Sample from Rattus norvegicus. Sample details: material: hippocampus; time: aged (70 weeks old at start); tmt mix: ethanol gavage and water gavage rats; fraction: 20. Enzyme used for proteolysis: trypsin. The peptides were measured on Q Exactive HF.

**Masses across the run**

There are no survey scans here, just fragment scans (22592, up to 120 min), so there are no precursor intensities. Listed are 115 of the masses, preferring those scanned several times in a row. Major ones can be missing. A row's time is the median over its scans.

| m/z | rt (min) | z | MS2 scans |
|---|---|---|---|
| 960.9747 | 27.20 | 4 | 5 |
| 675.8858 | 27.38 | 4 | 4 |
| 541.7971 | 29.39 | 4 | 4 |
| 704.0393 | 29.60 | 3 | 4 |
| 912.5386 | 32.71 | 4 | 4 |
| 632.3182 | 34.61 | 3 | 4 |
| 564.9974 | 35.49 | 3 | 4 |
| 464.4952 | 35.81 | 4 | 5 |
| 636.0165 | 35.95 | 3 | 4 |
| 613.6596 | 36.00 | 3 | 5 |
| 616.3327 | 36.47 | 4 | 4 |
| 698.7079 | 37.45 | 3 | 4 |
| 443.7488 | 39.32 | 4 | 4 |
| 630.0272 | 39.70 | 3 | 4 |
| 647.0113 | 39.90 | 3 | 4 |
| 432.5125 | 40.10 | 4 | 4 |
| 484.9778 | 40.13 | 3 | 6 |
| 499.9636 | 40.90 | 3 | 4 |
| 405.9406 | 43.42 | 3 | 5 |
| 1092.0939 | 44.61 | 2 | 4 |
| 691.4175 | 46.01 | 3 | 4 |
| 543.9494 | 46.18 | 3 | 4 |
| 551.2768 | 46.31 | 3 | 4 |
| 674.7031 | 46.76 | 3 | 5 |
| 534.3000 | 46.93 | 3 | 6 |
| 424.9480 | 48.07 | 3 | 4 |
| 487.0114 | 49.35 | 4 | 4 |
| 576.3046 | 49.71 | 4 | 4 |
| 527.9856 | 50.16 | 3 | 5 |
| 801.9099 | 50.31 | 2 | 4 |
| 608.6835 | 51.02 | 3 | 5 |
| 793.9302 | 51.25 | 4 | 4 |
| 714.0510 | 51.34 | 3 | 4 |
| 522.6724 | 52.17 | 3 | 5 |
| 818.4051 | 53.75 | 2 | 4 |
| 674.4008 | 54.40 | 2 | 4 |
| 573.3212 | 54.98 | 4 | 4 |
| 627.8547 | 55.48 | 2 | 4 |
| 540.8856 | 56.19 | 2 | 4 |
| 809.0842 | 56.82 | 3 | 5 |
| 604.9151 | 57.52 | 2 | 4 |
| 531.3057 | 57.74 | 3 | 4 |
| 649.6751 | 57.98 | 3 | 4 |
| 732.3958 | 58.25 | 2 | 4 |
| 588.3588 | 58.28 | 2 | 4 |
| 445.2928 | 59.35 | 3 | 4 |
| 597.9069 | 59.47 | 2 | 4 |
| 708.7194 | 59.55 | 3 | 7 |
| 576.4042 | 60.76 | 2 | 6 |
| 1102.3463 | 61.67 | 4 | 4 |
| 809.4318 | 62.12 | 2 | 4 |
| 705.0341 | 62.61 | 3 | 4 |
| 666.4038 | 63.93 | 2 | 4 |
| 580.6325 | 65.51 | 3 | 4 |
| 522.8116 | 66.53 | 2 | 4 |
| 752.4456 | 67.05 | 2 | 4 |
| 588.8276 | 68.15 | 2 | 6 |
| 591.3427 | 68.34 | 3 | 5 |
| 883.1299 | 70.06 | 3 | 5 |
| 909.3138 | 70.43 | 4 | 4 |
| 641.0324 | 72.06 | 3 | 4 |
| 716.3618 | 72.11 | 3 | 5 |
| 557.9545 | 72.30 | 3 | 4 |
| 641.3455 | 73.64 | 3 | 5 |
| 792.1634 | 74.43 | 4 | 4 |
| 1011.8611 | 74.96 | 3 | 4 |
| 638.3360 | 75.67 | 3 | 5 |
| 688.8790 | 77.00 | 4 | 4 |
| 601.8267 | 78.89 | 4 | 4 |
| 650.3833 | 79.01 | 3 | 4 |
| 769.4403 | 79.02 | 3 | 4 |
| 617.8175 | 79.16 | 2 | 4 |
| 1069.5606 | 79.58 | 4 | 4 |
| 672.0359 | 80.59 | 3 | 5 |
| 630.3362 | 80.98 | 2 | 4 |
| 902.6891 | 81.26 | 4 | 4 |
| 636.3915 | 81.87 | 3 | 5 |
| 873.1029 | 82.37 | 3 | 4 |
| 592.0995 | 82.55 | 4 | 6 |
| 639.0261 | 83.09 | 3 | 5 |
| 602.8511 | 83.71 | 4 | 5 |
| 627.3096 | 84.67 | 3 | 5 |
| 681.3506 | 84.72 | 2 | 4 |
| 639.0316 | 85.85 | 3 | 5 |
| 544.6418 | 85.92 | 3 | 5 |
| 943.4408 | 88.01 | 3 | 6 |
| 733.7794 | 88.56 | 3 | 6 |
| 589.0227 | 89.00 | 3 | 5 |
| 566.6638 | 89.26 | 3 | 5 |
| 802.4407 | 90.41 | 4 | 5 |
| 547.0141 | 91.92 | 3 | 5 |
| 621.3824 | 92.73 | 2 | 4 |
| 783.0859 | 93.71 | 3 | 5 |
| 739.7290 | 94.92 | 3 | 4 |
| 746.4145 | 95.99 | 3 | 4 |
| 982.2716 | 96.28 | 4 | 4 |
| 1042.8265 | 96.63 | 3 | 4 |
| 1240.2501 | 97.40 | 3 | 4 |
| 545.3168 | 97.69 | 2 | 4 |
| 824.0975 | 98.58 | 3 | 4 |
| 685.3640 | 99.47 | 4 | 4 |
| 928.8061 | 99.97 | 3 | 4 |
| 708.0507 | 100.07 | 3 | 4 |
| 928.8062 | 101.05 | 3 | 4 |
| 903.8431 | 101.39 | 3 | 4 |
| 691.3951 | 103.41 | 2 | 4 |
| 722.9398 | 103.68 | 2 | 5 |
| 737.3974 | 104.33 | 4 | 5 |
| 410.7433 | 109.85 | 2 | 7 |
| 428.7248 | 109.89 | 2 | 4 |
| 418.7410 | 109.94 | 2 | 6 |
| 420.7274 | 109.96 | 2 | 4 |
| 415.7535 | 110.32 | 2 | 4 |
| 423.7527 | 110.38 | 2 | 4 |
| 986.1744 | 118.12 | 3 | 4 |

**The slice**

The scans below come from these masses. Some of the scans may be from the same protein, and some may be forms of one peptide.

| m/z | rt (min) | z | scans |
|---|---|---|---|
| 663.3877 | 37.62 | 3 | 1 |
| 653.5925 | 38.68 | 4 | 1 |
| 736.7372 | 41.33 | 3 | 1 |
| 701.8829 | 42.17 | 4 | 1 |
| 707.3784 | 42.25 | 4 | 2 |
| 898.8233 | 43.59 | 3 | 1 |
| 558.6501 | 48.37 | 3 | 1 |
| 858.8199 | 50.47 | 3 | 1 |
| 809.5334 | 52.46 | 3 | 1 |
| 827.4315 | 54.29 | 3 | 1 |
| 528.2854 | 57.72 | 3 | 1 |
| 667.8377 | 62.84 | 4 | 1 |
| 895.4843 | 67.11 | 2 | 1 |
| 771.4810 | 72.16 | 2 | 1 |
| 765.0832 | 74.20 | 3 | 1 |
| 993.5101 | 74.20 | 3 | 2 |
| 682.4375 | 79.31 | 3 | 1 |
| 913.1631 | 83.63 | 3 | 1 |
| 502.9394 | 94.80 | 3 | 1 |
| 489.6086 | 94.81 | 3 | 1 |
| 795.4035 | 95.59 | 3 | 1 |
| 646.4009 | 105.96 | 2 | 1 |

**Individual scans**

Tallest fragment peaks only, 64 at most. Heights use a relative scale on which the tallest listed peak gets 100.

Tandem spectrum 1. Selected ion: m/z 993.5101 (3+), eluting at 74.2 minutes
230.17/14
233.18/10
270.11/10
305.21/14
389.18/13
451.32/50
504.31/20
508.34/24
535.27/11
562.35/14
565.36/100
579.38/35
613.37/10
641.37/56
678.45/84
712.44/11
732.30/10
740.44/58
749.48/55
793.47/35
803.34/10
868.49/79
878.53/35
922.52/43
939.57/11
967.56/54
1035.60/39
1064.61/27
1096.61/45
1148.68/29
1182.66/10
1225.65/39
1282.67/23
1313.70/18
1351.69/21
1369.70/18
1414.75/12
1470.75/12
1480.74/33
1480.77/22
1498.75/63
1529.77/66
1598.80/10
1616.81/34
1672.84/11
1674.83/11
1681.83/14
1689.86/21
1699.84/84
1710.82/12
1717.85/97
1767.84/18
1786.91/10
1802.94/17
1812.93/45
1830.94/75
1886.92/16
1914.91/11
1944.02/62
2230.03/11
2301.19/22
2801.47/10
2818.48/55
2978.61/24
Ions assigned:
m/z 451.32: y1 +K(tmtpro)
m/z 508.34: y2 +G
m/z 565.36: y3 +G
m/z 678.45: y4 +L
m/z 749.48: y5 +A
m/z 878.53: y6 +E
m/z 1064.61: y7 +W
m/z 1480.77: y11
m/z 504.31: b2 +(tmtpro)-AQ
m/z 641.37: b3 +H
m/z 740.44: b4 +V
m/z 868.49: b5 +Q
m/z 967.56: b6 +V
m/z 1096.61: b7 +E
m/z 1225.65: b8 +E
m/z 1282.67: b9 +G
m/z 1369.70: b10 +S
m/z 1498.75: b11 +E
m/z 1710.82: b13 +PD
m/z 1767.84: b14 +G
m/z 1914.91: b15 +F
m/z 2230.03: b17 +WE
m/z 1351.69: b10-H2O
m/z 1480.74: b11-H2O
m/z 613.37: a3
m/z 712.44: a4
m/z 939.57: a6
m/z 1470.75: a11
m/z 1886.92: a15
m/z 270.11: int PDG
m/z 732.30: int PDGFWE
m/z 305.21: tag ion
First choice: (tmtpro)-AQHVQVEEGSEPDGFWEALGGK(tmtpro), 99%
Source protein: Gelsolin (Gsn, Q68FP1)

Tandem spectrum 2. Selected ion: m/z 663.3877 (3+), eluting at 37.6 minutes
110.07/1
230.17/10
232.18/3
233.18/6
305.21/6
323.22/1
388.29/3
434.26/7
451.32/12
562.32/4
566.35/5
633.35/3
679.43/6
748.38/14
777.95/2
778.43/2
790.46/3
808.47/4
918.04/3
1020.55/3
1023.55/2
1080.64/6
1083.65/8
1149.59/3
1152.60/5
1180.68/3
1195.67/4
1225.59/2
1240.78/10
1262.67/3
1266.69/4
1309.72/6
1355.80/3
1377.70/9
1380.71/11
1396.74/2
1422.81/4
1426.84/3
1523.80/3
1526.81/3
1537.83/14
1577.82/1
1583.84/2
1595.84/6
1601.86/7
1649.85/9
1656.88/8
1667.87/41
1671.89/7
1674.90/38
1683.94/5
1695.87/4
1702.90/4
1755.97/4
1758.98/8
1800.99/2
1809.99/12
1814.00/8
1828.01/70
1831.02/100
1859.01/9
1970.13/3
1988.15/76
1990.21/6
Ions assigned:
m/z 451.32: y1 +K(tmtpro)
m/z 566.35: y2 +D
m/z 679.43: y3 +L
m/z 808.47: y4 +E
m/z 1240.78: y5 +K(tmtpro)
m/z 1355.80: y6 +D
m/z 1426.84: y7 +A
m/z 777.95: y8++ +Q
m/z 434.26: b1 +(tmtpro)-E
m/z 562.32: b2 +Q
m/z 633.35: b3 +A
m/z 748.38: b4 +D
m/z 1180.68: b5 +K(tmtpro)
m/z 1309.72: b6 +E
m/z 1422.81: b7 +L
m/z 1537.83: b8 +D
m/z 790.46: y4-H2O
m/z 1988.15: precursor
m/z 305.21: tag ion
First choice: (tmtpro)-EQADK(tmtpro)ELDK(tmtpro), 99%
Source protein: Exopolyphosphatase PRUNE1 (Prune1, Q6AYG3)

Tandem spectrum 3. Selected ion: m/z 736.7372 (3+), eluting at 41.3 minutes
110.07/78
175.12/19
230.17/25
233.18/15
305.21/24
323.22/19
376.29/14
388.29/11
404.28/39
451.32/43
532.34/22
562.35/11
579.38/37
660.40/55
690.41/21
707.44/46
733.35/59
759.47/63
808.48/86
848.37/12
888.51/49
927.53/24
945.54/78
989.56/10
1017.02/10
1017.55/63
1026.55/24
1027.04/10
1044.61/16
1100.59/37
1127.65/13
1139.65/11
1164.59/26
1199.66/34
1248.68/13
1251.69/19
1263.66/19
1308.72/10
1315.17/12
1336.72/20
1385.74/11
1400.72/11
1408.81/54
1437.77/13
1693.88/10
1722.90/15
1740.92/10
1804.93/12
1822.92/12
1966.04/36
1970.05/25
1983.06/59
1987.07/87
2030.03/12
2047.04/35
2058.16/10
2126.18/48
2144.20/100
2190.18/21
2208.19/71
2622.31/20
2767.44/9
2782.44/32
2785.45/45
Ions assigned:
m/z 451.32: y1 +K(tmtpro)
m/z 579.38: y2 +Q
m/z 707.44: y3 +Q
m/z 808.48: y4 +T
m/z 945.54: y5 +H
m/z 1044.61: y6 +V
m/z 1804.93: y12
m/z 404.28: b1 +(tmtpro)-V
m/z 532.34: b2 +Q
m/z 660.40: b3 +Q
m/z 759.47: b4 +V
m/z 888.51: b5 +E
m/z 1017.55: b6 +E
m/z 1164.59: b7 +M(ox)
m/z 1263.66: b8 +V
m/z 1400.72: b9 +H
m/z 562.35: y2-NH3
m/z 690.41: y3-NH3
m/z 927.53: y5-H2O
m/z 1127.65: y7-CH4SO
m/z 1385.74: y9-CH4SO
m/z 1740.92: y12-CH4SO
m/z 1100.59: b7-CH4SO
m/z 1199.66: b8-CH4SO
m/z 1336.72: b9-CH4SO
m/z 1437.77: b10-CH4SO
m/z 1693.88: b12-CH4SO
m/z 376.29: a1
m/z 989.56: a6
m/z 2208.19: precursor
m/z 110.07: immonium H
m/z 305.21: tag ion
First choice: (tmtpro)-VQQVEEM(ox)VHTQQK(tmtpro), 99%
Source protein: Palmdelphin (Palmd, Q4KM62)

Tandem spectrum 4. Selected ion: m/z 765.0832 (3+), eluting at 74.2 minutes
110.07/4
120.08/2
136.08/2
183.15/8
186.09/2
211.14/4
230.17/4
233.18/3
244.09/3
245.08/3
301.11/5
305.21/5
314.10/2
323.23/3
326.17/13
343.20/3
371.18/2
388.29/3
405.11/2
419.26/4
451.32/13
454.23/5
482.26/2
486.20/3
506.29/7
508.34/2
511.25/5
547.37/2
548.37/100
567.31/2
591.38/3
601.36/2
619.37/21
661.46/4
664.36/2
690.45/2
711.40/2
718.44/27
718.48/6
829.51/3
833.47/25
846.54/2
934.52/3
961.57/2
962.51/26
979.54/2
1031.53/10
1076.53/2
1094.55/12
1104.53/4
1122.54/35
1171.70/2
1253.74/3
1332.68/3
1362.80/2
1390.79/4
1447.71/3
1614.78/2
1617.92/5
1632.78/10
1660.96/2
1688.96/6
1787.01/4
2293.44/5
Ions assigned:
m/z 451.32: y1 +K(tmtpro)
m/z 548.37: y2 +P
m/z 661.46: y3 +L
m/z 718.48: y4 +G
m/z 846.54: y5 +Q
m/z 1171.70: y8 +PLD
m/z 419.26: b1 +(tmtpro)-N
m/z 506.29: b2 +S
m/z 619.37: b3 +L
m/z 718.44: b4 +V
m/z 833.47: b5 +D
m/z 962.51: b6 +E
m/z 1122.54: b7 +C(cam)
m/z 1332.68: b9 +PL
m/z 1447.71: b10 +D
m/z 1632.78: b12 +QG
m/z 829.51: y5-NH3
m/z 601.36: b3-H2O
m/z 1104.53: b7-H2O
m/z 1614.78: b12-H2O
m/z 591.38: a3
m/z 690.45: a4
m/z 934.52: a6
m/z 1094.55: a7
m/z 183.15: int PL-CO
m/z 186.09: int QG
m/z 211.14: int PL
m/z 244.09: int DQ
m/z 245.08: int DE
m/z 301.11: int DQG
m/z 326.17: int PLD
m/z 371.18: int C(cam)PL
m/z 405.11: int DEC(cam)
m/z 454.23: int PLDQ
m/z 486.20: int C(cam)PLD
m/z 511.25: int PLDQG
m/z 305.21: tag ion
First choice: (tmtpro)-NSLVDEC(cam)PLDQGLPK(tmtpro), 99%
Source protein: Exopolyphosphatase PRUNE1 (Prune1, Q6AYG3)

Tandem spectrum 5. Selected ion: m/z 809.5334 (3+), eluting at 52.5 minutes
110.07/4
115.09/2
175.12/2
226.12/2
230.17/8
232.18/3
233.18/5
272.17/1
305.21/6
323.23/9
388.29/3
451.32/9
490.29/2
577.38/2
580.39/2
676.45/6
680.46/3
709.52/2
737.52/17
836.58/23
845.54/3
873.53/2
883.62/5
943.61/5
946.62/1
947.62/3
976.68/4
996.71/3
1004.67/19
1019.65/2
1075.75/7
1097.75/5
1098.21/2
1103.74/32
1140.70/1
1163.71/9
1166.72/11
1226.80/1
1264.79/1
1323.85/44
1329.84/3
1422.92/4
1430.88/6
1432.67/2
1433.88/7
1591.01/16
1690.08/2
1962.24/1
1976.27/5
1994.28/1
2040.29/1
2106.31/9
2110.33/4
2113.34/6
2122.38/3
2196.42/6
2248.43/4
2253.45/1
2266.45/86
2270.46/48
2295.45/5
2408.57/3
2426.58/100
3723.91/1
Ions assigned:
m/z 451.32: y1 +K(tmtpro)
m/z 883.62: y2 +K(tmtpro)
m/z 996.71: y3 +L
m/z 1097.75: y4 +T
m/z 1226.80: y5 +E
m/z 1323.85: y6 +P
m/z 1422.92: y7 +V
m/z 1591.01: y9 +PA
m/z 1690.08: y10 +V
m/z 845.54: y10++
m/z 737.52: b1 +(tmtpro)-K(tmtpro)
m/z 836.58: b2 +V
m/z 1004.67: b4 +PA
m/z 1103.74: b5 +V
m/z 1329.84: b7 +PE
m/z 1430.88: b8 +T
m/z 1976.27: b10 +LK(tmtpro)
m/z 709.52: a1
m/z 976.68: a4
m/z 1075.75: a5
m/z 2426.58: precursor
m/z 873.53: int PETLK(tmtpro)
m/z 305.21: tag ion
First choice: (tmtpro)-K(tmtpro)VPAVPETLK(tmtpro)K(tmtpro), 99%
Source protein: Large ribosomal subunit protein uL30 (Rpl7, P05426)

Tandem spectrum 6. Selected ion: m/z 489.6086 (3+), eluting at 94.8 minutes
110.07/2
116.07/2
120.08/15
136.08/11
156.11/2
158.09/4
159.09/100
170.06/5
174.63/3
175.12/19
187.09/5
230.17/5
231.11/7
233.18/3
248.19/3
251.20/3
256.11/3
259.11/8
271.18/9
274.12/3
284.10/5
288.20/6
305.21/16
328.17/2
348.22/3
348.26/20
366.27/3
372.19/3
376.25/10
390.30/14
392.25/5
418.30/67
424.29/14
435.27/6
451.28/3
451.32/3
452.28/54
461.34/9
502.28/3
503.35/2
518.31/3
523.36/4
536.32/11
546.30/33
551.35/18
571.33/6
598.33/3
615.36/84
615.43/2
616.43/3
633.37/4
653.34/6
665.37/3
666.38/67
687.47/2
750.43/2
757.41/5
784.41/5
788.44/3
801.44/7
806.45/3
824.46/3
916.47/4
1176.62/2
Ions assigned: nothing assigned
First choice: unidentified

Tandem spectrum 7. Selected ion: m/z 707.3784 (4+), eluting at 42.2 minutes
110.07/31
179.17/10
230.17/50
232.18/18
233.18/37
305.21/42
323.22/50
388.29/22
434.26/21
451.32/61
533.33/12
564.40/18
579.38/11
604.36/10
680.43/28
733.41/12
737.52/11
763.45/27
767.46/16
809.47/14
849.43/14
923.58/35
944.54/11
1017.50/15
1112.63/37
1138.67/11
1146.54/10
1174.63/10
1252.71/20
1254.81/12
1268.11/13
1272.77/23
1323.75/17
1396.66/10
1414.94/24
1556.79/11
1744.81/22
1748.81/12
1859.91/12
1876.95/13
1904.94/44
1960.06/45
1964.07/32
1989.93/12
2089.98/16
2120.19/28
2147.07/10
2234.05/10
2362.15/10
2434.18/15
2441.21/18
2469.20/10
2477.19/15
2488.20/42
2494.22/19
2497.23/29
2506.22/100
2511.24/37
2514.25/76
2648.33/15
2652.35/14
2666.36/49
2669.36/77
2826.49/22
Ions assigned:
m/z 451.32: y1 +K(tmtpro)
m/z 579.38: y2 +Q
m/z 680.43: y3 +T
m/z 809.47: y4 +E
m/z 2089.98: y16
m/z 737.52: b1 +(tmtpro)-K(tmtpro)
m/z 923.58: b3 +AD
m/z 1138.67: b5 +SQ
m/z 1252.71: b6 +N
m/z 1323.75: b7 +A
m/z 1904.94: b12
m/z 2147.07: b14 +LE
m/z 1876.95: a12
m/z 2826.49: precursor
m/z 305.21: tag ion
First choice: (tmtpro)-K(tmtpro)ADSQNAAEETELETQK(tmtpro), carrying a sodium ion in place of a proton (+21.982 Da) at an undetermined site, 90%
Source protein: WD repeat-containing protein 44 (Wdr44, Q9R037)

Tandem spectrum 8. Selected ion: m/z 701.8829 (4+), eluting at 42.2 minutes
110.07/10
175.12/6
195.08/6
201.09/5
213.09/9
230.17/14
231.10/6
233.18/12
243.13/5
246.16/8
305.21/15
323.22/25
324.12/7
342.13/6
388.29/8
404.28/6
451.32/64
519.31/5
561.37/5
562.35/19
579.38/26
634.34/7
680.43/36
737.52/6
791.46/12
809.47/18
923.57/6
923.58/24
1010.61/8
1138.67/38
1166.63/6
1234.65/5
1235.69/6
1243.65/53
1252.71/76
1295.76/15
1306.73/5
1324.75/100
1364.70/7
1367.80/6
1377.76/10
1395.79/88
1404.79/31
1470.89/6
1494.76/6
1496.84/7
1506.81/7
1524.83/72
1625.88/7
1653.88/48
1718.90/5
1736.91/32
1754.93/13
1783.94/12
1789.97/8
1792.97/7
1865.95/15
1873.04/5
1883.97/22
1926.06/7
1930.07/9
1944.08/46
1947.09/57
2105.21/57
Relative to scan 7, the neutral mass is about 21.98 Da lighter. The peaks in common include that scan's b1, b3, b5, b6, y1, y2, y3 and y4.
Ions assigned:
m/z 451.32: y1 +K(tmtpro)
m/z 579.38: y2 +Q
m/z 680.43: y3 +T
m/z 809.47: y4 +E
m/z 737.52: b1 +(tmtpro)-K(tmtpro)
m/z 923.58: b3 +AD
m/z 1010.61: b4 +S
m/z 1138.67: b5 +Q
m/z 1252.71: b6 +N
m/z 561.37: y2-H2O
m/z 562.35: y2-NH3
m/z 791.46: y4-H2O
m/z 1235.69: b6-NH3
m/z 1306.73: b7-NH3
m/z 1377.76: b8-NH3
m/z 1506.81: b9-NH3
m/z 305.21: tag ion
First choice: (tmtpro)-K(tmtpro)ADSQNAAEETELETQK(tmtpro), 99%
Source protein: WD repeat-containing protein 44 (Wdr44, Q9R037)

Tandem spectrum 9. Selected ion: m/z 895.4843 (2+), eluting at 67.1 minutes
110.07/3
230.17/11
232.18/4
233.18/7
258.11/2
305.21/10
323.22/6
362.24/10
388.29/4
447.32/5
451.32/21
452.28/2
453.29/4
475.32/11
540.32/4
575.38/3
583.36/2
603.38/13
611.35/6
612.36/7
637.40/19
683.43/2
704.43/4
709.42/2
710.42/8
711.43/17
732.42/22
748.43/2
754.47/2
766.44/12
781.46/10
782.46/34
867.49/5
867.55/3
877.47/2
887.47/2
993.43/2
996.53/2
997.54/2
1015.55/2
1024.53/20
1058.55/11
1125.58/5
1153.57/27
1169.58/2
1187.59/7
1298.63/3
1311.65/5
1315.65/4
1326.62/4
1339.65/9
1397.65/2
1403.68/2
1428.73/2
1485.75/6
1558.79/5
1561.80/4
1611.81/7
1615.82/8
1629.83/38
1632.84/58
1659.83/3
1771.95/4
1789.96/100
Ions assigned:
m/z 451.32: y1 +K(tmtpro)
m/z 637.40: y2 +W
m/z 766.44: y3 +E
m/z 1058.55: y5 +YE
m/z 1187.59: y6 +E
m/z 1315.65: y7 +Q
m/z 1428.73: y8 +L
m/z 362.24: b1 +(tmtpro)-G
m/z 475.32: b2 +L
m/z 603.38: b3 +Q
m/z 732.42: b4 +E
m/z 1024.53: b6 +YE
m/z 1153.57: b7 +E
m/z 1339.65: b8 +W
m/z 748.43: y3-H2O
m/z 1169.58: y6-H2O
m/z 1298.63: y7-NH3
m/z 877.47: b5-H2O
m/z 447.32: a2
m/z 575.38: a3
m/z 704.43: a4
m/z 996.53: a6
m/z 1125.58: a7
m/z 1311.65: a8
m/z 1789.96: precursor
m/z 305.21: tag ion
m/z 997.54: a6 iso1
First choice: (tmtpro)-GLQEYEEWK(tmtpro), 99%
Source protein: Nitric oxide synthase 1 (Nos1, P29476)

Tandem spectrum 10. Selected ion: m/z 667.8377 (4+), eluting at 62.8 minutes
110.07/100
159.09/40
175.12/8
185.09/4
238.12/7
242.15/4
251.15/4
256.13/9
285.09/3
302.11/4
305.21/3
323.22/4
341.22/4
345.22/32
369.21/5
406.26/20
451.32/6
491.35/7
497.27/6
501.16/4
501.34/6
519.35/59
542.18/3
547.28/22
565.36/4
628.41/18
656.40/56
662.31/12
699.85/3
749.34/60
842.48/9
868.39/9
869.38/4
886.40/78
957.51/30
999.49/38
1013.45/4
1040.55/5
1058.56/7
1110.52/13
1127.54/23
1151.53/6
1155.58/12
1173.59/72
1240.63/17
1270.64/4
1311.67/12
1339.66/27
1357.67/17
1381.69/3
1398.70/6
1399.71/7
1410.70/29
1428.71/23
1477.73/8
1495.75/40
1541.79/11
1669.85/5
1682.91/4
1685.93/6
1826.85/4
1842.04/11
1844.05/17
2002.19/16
Ions assigned:
m/z 175.12: y1 +R
m/z 345.22: y3 +LG
m/z 547.28: y5 +SD
m/z 662.31: y6 +D
m/z 749.34: y7 +S
m/z 886.40: y8 +H
m/z 999.49: y9 +L
m/z 1127.54: y10 +Q
m/z 1240.63: y11 +L
m/z 1311.67: y12 +A
m/z 1398.70: y13 +S
m/z 699.85: y13++
m/z 1495.75: y14 +P
m/z 1826.85: y17 +DTD
m/z 406.26: b1 +(tmtpro)-T
m/z 519.35: b2 +L
m/z 656.40: b3 +H
m/z 842.48: b4 +W
m/z 957.51: b5 +D
m/z 1058.56: b6 +T
m/z 1173.59: b7 +D
m/z 1270.64: b8 +P
m/z 1357.67: b9 +S
m/z 1428.71: b10 +A
m/z 1541.79: b11 +L
m/z 1669.85: b12 +Q
m/z 868.39: y8-H2O
m/z 869.38: y8-NH3
m/z 1110.52: y10-NH3
m/z 1477.73: y14-H2O
m/z 501.34: b2-H2O
m/z 1040.55: b6-H2O
m/z 1155.58: b7-H2O
m/z 1339.66: b9-H2O
m/z 1410.70: b10-H2O
m/z 491.35: a2
m/z 628.41: a3
m/z 185.09: int PS
m/z 238.12: int PSA-H2O
m/z 242.15: int LQ
m/z 251.15: int LH
m/z 256.13: int PSA
m/z 302.11: int WD
m/z 369.21: int PSAL
m/z 497.27: int PSALQ
m/z 110.07: immonium H
m/z 159.09: immonium W
m/z 305.21: tag ion
m/z 1399.71: y13 iso1
First choice: (tmtpro)-TLHWDTDPSALQLHSDSDLGR, 99%
Source protein: Cytoplasmic dynein 1 intermediate chain 2 (Dync1i2, Q62871)

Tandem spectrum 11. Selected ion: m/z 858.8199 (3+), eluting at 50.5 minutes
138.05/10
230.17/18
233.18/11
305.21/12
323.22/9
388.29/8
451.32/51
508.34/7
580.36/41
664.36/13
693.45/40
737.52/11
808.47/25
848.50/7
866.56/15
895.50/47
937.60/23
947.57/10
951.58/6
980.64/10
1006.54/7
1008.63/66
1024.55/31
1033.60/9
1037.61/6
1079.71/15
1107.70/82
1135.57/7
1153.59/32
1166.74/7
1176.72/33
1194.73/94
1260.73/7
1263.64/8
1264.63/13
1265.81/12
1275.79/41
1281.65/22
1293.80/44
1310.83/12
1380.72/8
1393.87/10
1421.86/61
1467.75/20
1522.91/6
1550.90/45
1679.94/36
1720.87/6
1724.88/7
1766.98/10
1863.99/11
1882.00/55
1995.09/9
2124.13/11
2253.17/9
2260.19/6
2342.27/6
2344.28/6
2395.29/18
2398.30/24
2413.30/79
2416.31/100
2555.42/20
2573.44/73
Ions assigned:
m/z 451.32: y1 +K(tmtpro)
m/z 580.36: y2 +E
m/z 693.45: y3 +L
m/z 808.47: y4 +D
m/z 895.50: y5 +S
m/z 1024.55: y6 +E
m/z 1153.59: y7 +E
m/z 1281.65: y8 +Q
m/z 1380.72: y9 +V
m/z 1467.75: y10 +S
m/z 737.52: b1 +(tmtpro)-K(tmtpro)
m/z 866.56: b2 +E
m/z 937.60: b3 +A
m/z 1008.63: b4 +A
m/z 1107.70: b5 +V
m/z 1194.73: b6 +S
m/z 1293.80: b7 +V
m/z 1421.86: b8 +Q
m/z 1550.90: b9 +E
m/z 1679.94: b10 +E
m/z 1766.98: b11 +S
m/z 1882.00: b12 +D
m/z 1995.09: b13 +L
m/z 2124.13: b14 +E
m/z 1006.54: y6-H2O
m/z 1135.57: y7-H2O
m/z 1263.64: y8-H2O
m/z 1264.63: y8-NH3
m/z 1176.72: b6-H2O
m/z 1275.79: b7-H2O
m/z 1863.99: b12-H2O
m/z 980.64: a4
m/z 1079.71: a5
m/z 1166.74: a6
m/z 1265.81: a7
m/z 1393.87: a8
m/z 1522.91: a9
m/z 305.21: tag ion
First choice: (tmtpro)-K(tmtpro)EAAVSVQEESDLEK(tmtpro), 99%
Source protein: Cytoplasmic dynein 1 intermediate chain 2 (Dync1i2, Q62871)

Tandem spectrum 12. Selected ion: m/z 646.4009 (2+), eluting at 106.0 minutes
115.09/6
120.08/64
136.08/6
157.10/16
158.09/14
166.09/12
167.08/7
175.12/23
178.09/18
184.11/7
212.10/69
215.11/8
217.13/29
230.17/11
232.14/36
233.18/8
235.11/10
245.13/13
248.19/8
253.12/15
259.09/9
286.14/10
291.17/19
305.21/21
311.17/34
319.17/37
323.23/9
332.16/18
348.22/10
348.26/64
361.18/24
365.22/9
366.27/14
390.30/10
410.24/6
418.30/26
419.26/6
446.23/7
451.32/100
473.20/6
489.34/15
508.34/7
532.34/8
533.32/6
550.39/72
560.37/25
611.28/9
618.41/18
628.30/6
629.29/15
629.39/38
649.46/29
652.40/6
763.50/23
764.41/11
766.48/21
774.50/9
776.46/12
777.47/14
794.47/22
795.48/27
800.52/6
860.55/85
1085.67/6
Ions assigned: nothing assigned
First choice: no peptide assigned

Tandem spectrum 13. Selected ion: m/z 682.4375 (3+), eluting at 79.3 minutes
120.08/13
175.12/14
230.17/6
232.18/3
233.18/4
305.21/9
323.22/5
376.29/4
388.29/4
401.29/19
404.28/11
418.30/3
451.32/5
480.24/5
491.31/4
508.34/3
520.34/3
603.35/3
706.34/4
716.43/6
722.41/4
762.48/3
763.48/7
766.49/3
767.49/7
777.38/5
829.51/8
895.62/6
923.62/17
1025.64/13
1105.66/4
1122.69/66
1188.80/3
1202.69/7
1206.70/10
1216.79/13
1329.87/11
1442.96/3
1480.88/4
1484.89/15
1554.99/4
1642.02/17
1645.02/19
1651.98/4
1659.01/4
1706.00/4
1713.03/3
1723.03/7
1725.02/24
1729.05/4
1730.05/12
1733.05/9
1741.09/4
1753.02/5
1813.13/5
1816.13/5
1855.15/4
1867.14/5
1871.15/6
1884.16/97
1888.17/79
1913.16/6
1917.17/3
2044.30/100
Ions assigned:
m/z 175.12: y1 +R
m/z 401.29: y3 +LI
m/z 603.35: y5 +SD
m/z 716.43: y6 +I
m/z 829.51: y7 +I
m/z 1025.64: y9 +PV
m/z 1122.69: y10 +P
m/z 1554.99: y11 +K(tmtpro)
m/z 1642.02: y12 +S
m/z 404.28: b1 +(tmtpro)-V
m/z 491.31: b2 +S
m/z 923.62: b3 +K(tmtpro)
m/z 1216.79: b6 +PPV
m/z 1329.87: b7 +I
m/z 1442.96: b8 +I
m/z 1645.02: b10 +SD
m/z 1105.66: y10-NH3
m/z 376.29: a1
m/z 895.62: a3
m/z 1188.80: a6
m/z 305.21: tag ion
First choice: (tmtpro)-VSK(tmtpro)PPVIISDLIR, 99%
Source protein: Nitric oxide synthase 1 (Nos1, P29476)

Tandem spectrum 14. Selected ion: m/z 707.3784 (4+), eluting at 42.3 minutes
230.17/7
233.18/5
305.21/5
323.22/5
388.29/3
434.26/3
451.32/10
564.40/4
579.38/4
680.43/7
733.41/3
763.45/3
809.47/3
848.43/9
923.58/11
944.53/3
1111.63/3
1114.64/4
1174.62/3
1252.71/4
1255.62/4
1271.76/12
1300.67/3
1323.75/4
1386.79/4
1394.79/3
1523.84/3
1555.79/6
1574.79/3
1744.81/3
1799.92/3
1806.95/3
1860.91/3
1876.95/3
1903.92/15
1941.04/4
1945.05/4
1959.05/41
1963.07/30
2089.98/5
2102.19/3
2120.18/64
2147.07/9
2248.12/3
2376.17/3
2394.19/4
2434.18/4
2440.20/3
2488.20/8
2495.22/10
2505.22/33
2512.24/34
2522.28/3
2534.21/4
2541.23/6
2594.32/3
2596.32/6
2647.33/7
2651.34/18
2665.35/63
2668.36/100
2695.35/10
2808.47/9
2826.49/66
Ions assigned:
m/z 451.32: y1 +K(tmtpro)
m/z 579.38: y2 +Q
m/z 680.43: y3 +T
m/z 809.47: y4 +E
m/z 1174.62: y7 +TE(na)L
m/z 1574.79: y11
m/z 1903.92: y14 +SQN
m/z 2089.98: y16 +AD
m/z 923.58: b3 +(tmtpro)-K(tmtpro)AD
m/z 1252.71: b6 +SQN
m/z 1323.75: b7 +A
m/z 1394.79: b8 +A
m/z 1523.84: b9 +E
m/z 2147.07: b14
m/z 2248.12: b15 +T
m/z 2376.17: b16 +Q
m/z 2826.49: precursor
m/z 305.21: tag ion
First choice: (tmtpro)-K(tmtpro)ADSQNAAEETELETQK(tmtpro) with a sodium ion in place of a proton (+21.982 Da) (unlocalised), 40%; else none of these, 60%
Source protein: WD repeat-containing protein 44 (Wdr44, Q9R037), if the peptide is right

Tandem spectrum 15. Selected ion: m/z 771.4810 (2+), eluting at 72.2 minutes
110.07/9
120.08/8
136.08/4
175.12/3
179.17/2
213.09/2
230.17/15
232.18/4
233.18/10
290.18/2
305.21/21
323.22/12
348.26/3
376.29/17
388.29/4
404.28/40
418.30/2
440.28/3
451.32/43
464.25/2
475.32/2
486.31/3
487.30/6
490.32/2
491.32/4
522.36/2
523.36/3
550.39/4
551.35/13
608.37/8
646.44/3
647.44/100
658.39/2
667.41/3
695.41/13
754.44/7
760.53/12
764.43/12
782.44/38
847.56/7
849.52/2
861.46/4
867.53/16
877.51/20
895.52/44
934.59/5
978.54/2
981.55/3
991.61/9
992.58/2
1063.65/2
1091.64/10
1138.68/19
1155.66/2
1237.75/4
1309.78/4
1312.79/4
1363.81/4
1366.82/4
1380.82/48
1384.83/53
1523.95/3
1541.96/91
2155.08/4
Ions assigned:
m/z 451.32: y1 +K(tmtpro)
m/z 550.39: y2 +V
m/z 647.44: y3 +P
m/z 760.53: y4 +L
m/z 847.56: y5 +S
m/z 934.59: y6 +S
m/z 991.61: y7 +G
m/z 1138.68: y8 +F
m/z 404.28: b1 +(tmtpro)-V
m/z 551.35: b2 +F
m/z 608.37: b3 +G
m/z 695.41: b4 +S
m/z 782.44: b5 +S
m/z 895.52: b6 +L
m/z 992.58: b7 +P
m/z 1091.64: b8 +V
m/z 487.30: y7-H2O++
m/z 764.43: b5-H2O
m/z 877.51: b6-H2O
m/z 376.29: a1
m/z 523.36: a2
m/z 667.41: a4
m/z 754.44: a5
m/z 867.53: a6
m/z 1063.65: a8
m/z 1541.96: precursor
m/z 120.08: immonium F
m/z 305.21: tag ion
First choice: (tmtpro)-VFGSSLPVK(tmtpro), 99%
Source protein: Nuclear pore complex protein Nup133 (Nup133, D3Z8B2)

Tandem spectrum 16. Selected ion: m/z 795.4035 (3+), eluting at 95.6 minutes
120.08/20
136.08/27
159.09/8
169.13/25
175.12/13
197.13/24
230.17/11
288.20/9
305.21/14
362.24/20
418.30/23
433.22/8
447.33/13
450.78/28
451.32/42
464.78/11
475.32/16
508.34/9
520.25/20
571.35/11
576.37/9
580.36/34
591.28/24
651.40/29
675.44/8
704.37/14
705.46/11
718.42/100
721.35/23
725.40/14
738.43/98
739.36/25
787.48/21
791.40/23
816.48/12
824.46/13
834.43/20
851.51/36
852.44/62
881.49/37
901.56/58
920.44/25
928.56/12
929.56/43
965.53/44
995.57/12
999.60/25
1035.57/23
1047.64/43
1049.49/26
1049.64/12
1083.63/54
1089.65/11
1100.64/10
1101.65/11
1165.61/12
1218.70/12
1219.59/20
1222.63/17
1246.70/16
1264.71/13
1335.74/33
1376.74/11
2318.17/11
Ions assigned:
m/z 175.12: y1 +R
m/z 433.22: y5
m/z 520.25: y6 +S
m/z 591.28: y7 +A
m/z 704.37: y8 +L
m/z 791.40: y9 +S
m/z 920.44: y10 +E
m/z 1049.49: y11 +E
m/z 1219.59: y13 +GL
m/z 739.36: b4
m/z 852.44: b5 +L
m/z 965.53: b6 +L
m/z 1165.61: b8 +AE
m/z 1222.63: b9 +G
m/z 721.35: b4-H2O
m/z 834.43: b5-H2O
m/z 305.21: tag ion
First choice: (tmtpro)-ESMSLLAEGLEESLASSGGGR, 99%
Source protein: Nuclear pore complex protein Nup133 (Nup133, D3Z8B2)

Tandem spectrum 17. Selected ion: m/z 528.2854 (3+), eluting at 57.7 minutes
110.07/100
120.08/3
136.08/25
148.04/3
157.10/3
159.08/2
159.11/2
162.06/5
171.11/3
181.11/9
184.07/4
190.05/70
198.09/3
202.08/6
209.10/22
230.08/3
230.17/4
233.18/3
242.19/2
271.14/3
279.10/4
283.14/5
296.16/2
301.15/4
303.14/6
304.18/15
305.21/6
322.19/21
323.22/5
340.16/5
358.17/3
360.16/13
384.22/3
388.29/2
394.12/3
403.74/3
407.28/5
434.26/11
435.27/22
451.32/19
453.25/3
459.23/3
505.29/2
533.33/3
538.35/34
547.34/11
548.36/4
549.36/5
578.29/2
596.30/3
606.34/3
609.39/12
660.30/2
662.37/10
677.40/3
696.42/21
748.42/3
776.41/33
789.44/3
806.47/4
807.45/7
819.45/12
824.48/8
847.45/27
Ions assigned:
m/z 451.32: y1 +K(tmtpro)
m/z 538.35: y2 +S
m/z 609.39: y3 +A
m/z 696.42: y4 +S
m/z 824.48: y5 +Q
m/z 190.05: b1 +(ac)-M(ox)
m/z 303.14: b2 +I
m/z 360.16: b3 +G
m/z 459.23: b4 +V
m/z 660.30: b6 +NS
m/z 806.47: y5-H2O
m/z 807.45: y5-NH3
m/z 403.74: y5-H2O++
m/z 596.30: b6-CH4SO
m/z 162.06: a1
m/z 271.14: int GVN
m/z 283.14: int VNS-H2O
m/z 301.15: int VNS
m/z 358.17: int GVNS
m/z 384.22: int IGVN
m/z 305.21: tag ion
First choice: (ac)-M(ox)IGVNSVQSASK(tmtpro), 99%
Source protein: Pleckstrin and Sec7 domain containing 3 (Psd3, D4A404)

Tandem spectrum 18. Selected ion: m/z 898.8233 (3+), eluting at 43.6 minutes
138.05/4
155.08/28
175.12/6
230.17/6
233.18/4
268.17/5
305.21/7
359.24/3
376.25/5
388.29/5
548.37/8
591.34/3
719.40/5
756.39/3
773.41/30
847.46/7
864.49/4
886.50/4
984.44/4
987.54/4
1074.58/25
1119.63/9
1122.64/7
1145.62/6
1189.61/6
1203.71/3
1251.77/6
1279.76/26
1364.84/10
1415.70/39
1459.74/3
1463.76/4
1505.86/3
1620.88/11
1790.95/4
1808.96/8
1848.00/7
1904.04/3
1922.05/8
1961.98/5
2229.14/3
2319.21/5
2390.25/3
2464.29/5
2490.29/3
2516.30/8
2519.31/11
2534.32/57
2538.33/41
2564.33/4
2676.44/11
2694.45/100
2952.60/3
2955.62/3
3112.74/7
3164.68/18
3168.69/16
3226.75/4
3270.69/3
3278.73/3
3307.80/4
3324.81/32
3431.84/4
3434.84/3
Ions assigned:
m/z 175.12: y1 +R
m/z 359.24: y3 +LA
m/z 773.41: y7
m/z 886.50: y8 +I
m/z 987.54: y9 +T
m/z 1074.58: y10 +S
m/z 1189.61: y11 +D
m/z 1415.70: y13 +PE
m/z 1848.00: y14 +K(tmtpro)
m/z 2319.21: y18
m/z 376.25: b1 +(tmtpro)-A
m/z 591.34: b3 +SQ
m/z 719.40: b4 +Q
m/z 847.46: b5 +Q
m/z 1279.76: b6 +K(tmtpro)
m/z 1505.86: b8 +PE
m/z 1620.88: b9 +D
m/z 1808.96: b11 +ST
m/z 1922.05: b12 +I
m/z 756.39: y7-NH3
m/z 1790.95: b11-H2O
m/z 1904.04: b12-H2O
m/z 1251.77: a6
m/z 2694.45: precursor
m/z 305.21: tag ion
First choice: (tmtpro)-ASQQQK(tmtpro)PEDSTIPSTELAR, 99%
Source protein: 26S proteasome non-ATPase regulatory subunit 8 (Psmd8, F1LMQ3)

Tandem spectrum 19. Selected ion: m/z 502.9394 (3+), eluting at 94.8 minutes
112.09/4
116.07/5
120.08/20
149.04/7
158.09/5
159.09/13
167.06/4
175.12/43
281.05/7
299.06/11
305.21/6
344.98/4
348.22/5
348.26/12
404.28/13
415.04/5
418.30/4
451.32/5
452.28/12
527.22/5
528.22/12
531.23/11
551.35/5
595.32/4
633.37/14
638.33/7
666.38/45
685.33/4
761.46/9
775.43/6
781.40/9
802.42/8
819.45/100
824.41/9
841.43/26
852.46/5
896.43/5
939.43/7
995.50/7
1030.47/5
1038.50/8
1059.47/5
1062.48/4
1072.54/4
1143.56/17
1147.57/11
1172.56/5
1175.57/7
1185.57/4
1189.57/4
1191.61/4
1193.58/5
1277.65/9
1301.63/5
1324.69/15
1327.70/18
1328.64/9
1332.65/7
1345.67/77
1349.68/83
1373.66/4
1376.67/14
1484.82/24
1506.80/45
Ions assigned:
m/z 175.12: y1 +R
m/z 633.37: y5
m/z 819.45: y6 +W
m/z 452.28: b1 +(tmtpro)-F
m/z 551.35: b2 +V
m/z 1072.54: b6
m/z 158.09: y1-NH3
m/z 802.42: y6-NH3
m/z 939.43: y7-NH3
m/z 1038.50: y8-NH3
m/z 1506.80: precursor
m/z 112.09: immonium R-NH3
m/z 120.08: immonium F
m/z 159.09: immonium W
m/z 305.21: tag ion
First choice: (tmtpro)-FVDWPTFLR plus a sodium ion in place of a proton (+21.982 Da), site not determined, 90%
Source protein: PHD finger protein 24 (Phf24, A0A8I6GMB9)

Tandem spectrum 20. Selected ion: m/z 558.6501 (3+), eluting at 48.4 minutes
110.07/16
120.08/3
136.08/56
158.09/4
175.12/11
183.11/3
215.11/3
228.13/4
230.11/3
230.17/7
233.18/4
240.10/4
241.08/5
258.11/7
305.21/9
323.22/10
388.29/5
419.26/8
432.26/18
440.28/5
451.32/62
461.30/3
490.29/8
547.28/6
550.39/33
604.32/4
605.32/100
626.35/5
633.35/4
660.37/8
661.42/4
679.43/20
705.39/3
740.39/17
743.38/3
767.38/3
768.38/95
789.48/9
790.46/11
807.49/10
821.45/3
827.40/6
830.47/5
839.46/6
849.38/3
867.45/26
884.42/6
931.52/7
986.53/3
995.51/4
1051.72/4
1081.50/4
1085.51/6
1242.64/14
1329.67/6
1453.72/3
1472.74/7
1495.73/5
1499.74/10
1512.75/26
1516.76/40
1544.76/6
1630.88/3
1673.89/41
Ions assigned:
m/z 451.32: y1 +K(tmtpro)
m/z 550.39: y2 +V
m/z 679.43: y3 +E
m/z 807.49: y4 +Q
m/z 419.26: b1 +(tmtpro)-N
m/z 490.29: b2 +A
m/z 605.32: b3 +D
m/z 768.38: b4 +Y
m/z 867.45: b5 +V
m/z 995.51: b6 +Q
m/z 661.42: y3-H2O
m/z 789.48: y4-H2O
m/z 790.46: y4-NH3
m/z 740.39: a4
m/z 839.46: a5
m/z 228.13: int VQ
m/z 230.11: int QE-CO
m/z 240.10: int QE-H2O
m/z 258.11: int QE
m/z 136.08: immonium Y
m/z 305.21: tag ion
First choice: (tmtpro)-NADYVQEVK(tmtpro), 99%
Source protein: Vesicle amine transport 1-like (Vat1l, M0R3N4)

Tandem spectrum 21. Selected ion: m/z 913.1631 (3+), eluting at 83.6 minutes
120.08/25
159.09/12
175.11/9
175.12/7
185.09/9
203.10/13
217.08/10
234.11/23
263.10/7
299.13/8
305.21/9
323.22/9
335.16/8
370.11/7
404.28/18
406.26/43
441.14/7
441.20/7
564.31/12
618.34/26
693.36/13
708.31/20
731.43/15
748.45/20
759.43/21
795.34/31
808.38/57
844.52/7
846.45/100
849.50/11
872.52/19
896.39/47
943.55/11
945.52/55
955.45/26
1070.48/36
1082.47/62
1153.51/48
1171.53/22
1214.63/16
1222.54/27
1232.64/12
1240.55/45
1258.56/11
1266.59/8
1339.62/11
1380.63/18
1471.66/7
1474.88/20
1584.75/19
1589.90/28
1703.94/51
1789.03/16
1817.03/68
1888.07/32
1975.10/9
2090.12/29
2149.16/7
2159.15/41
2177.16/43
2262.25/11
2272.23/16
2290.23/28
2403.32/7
Ions assigned:
m/z 234.11: y2 +TN
m/z 335.16: y3 +T
m/z 406.26: b1 +(tmtpro)-T
m/z 618.34: b3 +PD
m/z 731.43: b4 +L
m/z 846.45: b5 +D
m/z 945.52: b6 +V
m/z 1474.88: b8 +PK(tmtpro)
m/z 1589.90: b9 +D
m/z 1703.94: b10 +N
m/z 1817.03: b11 +I
m/z 1888.07: b12 +A
m/z 1975.10: b13 +S
m/z 2090.12: b14 +D
m/z 2177.16: b15 +S
m/z 2290.23: b16 +L
m/z 2403.32: b17 +L
m/z 217.08: y2-NH3
m/z 2159.15: b15-H2O
m/z 2272.23: b16-H2O
m/z 1789.03: a11
m/z 2149.16: a15
m/z 2262.25: a16
m/z 175.11: int TT-CO
m/z 185.09: int TT-H2O
m/z 203.10: int TT
m/z 441.20: int PDLD
m/z 759.43: int PK(tmtpro)DN
m/z 872.52: int PK(tmtpro)DNI
m/z 943.55: int PK(tmtpro)DNIA
m/z 305.21: tag ion
First choice: (tmtpro)-TPDLDVPK(tmtpro)DNIASDSLLTTN, 99%
Source protein: WD repeat-containing protein 44 (Wdr44, Q9R037)

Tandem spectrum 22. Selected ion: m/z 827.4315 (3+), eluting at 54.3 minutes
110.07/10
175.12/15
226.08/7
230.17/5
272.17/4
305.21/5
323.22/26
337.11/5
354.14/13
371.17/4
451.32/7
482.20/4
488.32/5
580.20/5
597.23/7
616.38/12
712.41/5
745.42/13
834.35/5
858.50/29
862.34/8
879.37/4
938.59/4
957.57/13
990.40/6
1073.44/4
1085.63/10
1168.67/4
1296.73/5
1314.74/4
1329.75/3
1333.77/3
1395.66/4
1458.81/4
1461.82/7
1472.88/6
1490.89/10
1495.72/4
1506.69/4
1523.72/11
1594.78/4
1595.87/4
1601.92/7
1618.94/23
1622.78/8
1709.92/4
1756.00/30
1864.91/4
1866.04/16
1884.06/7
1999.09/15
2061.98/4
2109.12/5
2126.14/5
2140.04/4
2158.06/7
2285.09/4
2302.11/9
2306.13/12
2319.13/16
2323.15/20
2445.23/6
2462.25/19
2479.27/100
Ions assigned:
m/z 175.12: y1 +R
m/z 488.32: y4 +SIL
m/z 616.38: y5 +Q
m/z 745.42: y6 +E
m/z 858.50: y7 +L
m/z 957.57: y8 +V
m/z 1085.63: y9 +Q
m/z 1314.74: y11 +QT
m/z 1395.66: b9
m/z 1523.72: b10 +Q
m/z 1622.78: b11 +V
m/z 1864.91: b13 +LE
m/z 1168.67: y10-H2O
m/z 1296.73: y11-H2O
m/z 1506.69: b10-NH3
m/z 2061.98: b15-H2O
m/z 1495.72: a10
m/z 1594.78: a11
m/z 354.14: int N(-nh3)QQ
m/z 110.07: immonium H
m/z 305.21: tag ion
First choice: (tmtpro)-QN(-nh3)QQDQHQTQVLEQSILR, 15%; else (tmtpro)-Q(-nh3)NQQDQHQTQVLEQSILR, 5%; else (tmtpro)-QNQ(-nh3)QDQHQTQVLEQSILR, 5%; else (tmtpro)-QNQQ(-nh3)DQHQTQVLEQSILR, 5%; else none of these, 70%
The doubt is over which residue is modified.
Source protein: Palmdelphin (Palmd, Q4KM62), if the peptide is right

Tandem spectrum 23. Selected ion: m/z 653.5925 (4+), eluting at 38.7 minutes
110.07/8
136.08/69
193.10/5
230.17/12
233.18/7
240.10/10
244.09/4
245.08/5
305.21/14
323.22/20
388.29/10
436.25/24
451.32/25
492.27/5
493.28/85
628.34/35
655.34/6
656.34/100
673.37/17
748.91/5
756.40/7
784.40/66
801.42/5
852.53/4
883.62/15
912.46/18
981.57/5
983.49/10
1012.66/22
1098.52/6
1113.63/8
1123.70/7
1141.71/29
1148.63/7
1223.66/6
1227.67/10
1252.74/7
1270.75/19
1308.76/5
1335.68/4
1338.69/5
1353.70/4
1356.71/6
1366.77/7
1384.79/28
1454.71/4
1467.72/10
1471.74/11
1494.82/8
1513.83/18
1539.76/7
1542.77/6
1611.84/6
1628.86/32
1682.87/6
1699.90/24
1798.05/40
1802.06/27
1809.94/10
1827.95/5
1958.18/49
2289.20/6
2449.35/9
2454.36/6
Ions assigned:
m/z 451.32: y1 +K(tmtpro)
m/z 883.62: y2 +K(tmtpro)
m/z 1012.66: y3 +E
m/z 1141.71: y4 +E
m/z 1270.75: y5 +E
m/z 1384.79: y6 +N
m/z 1513.83: y7 +E
m/z 1628.86: y8 +D
m/z 1699.90: y9 +A
m/z 1827.95: y10 +Q
m/z 436.25: b1 +(tmtpro)-M
m/z 493.28: b2 +G
m/z 656.34: b3 +Y
m/z 784.40: b4 +Q
m/z 912.46: b5 +Q
m/z 983.49: b6 +A
m/z 1098.52: b7 +D
m/z 1123.70: y4-H2O
m/z 1252.74: y5-H2O
m/z 748.91: y7-NH3++
m/z 1611.84: y8-NH3
m/z 1682.87: y9-NH3
m/z 1809.94: y10-H2O
m/z 628.34: a3
m/z 756.40: a4
m/z 244.09: int EN
m/z 245.08: int DE
m/z 136.08: immonium Y
m/z 305.21: tag ion
First choice: (tmtpro)-MGYQQADENEEEK(tmtpro)K(tmtpro), 99%
Source protein: Palmdelphin (Palmd, Q4KM62)

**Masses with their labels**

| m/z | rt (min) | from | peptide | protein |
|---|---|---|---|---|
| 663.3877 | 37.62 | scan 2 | (tmtpro)-EQADK(tmtpro)ELDK(tmtpro) | Prune1 |
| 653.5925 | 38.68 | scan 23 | (tmtpro)-MGYQQADENEEEK(tmtpro)K(tmtpro) | Palmd |
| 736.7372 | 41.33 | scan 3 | (tmtpro)-VQQVEEM(ox)VHTQQK(tmtpro) | Palmd |
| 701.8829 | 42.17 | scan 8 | (tmtpro)-K(tmtpro)ADSQNAAEETELETQK(tmtpro) | Wdr44 |
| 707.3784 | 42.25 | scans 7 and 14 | (tmtpro)-K(tmtpro)ADSQNAAEETELETQK(tmtpro) and a sodium ion in place of a proton (+21.982 Da), position not fixed by the fragments | Wdr44 |
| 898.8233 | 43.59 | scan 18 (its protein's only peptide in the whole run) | (tmtpro)-ASQQQK(tmtpro)PEDSTIPSTELAR | Psmd8 (rests on one peptide) |
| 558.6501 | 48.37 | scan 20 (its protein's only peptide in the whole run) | (tmtpro)-NADYVQEVK(tmtpro) | Vat1l (rests on one peptide) |
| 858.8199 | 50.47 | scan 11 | (tmtpro)-K(tmtpro)EAAVSVQEESDLEK(tmtpro) | Dync1i2 |
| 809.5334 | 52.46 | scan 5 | (tmtpro)-K(tmtpro)VPAVPETLK(tmtpro)K(tmtpro) | Rpl7 |
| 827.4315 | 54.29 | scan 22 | (tmtpro)-QN(-nh3)QQDQHQTQVLEQSILR (only a guess) | Palmd, if the peptide is right |
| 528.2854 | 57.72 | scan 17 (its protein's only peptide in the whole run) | (ac)-M(ox)IGVNSVQSASK(tmtpro) | Psd3 (rests on one peptide) |
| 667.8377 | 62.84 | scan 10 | (tmtpro)-TLHWDTDPSALQLHSDSDLGR | Dync1i2 |
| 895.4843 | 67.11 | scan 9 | (tmtpro)-GLQEYEEWK(tmtpro) | Nos1 |
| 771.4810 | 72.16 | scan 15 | (tmtpro)-VFGSSLPVK(tmtpro) | Nup133 |
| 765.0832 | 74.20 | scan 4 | (tmtpro)-NSLVDEC(cam)PLDQGLPK(tmtpro) | Prune1 |
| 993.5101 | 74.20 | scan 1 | (tmtpro)-AQHVQVEEGSEPDGFWEALGGK(tmtpro) | Gsn |
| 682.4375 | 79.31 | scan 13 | (tmtpro)-VSK(tmtpro)PPVIISDLIR | Nos1 |
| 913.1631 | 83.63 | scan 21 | (tmtpro)-TPDLDVPK(tmtpro)DNIASDSLLTTN | Wdr44 |
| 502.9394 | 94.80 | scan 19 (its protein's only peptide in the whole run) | (tmtpro)-FVDWPTFLR with a sodium ion in place of a proton (+21.982 Da); the site is not settled | Phf24 (rests on one peptide) |
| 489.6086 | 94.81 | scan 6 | unassigned | - |
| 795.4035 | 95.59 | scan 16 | (tmtpro)-ESMSLLAEGLEESLASSGGGR | Nup133 |
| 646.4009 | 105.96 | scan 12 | unassigned | - |

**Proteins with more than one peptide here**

- Scans 2 and 4: 2 peptides of Exopolyphosphatase PRUNE1 (Prune1, Q6AYG3). These scans cover residues 382-390 and 414-428 of its 454 residues.
- Scans 3 and 23: 2 peptides of Palmdelphin (Palmd, Q4KM62). These scans cover residues 334-346 and 418-431 of its 551 residues. Scan 22 may belong here too.
- Scans 7, 8 and 21: 2 peptides of WD repeat-containing protein 44 (Wdr44, Q9R037). These scans cover residues 113-129 and 263-282 of its 908 residues. Scan 14 may belong here too.
- Scans 9 and 13: 2 peptides of Nitric oxide synthase 1 (Nos1, P29476). These scans cover residues 36-48 and 1131-1139 of its 1429 residues.
- Scans 10 and 11: 2 peptides of Cytoplasmic dynein 1 intermediate chain 2 (Dync1i2, Q62871). These scans cover residues 41-55 and 113-133 of its 638 residues.
- Scans 15 and 16: 2 peptides of Nuclear pore complex protein Nup133 (Nup133, D3Z8B2). These scans cover residues 82-90 and 476-496 of its 1154 residues.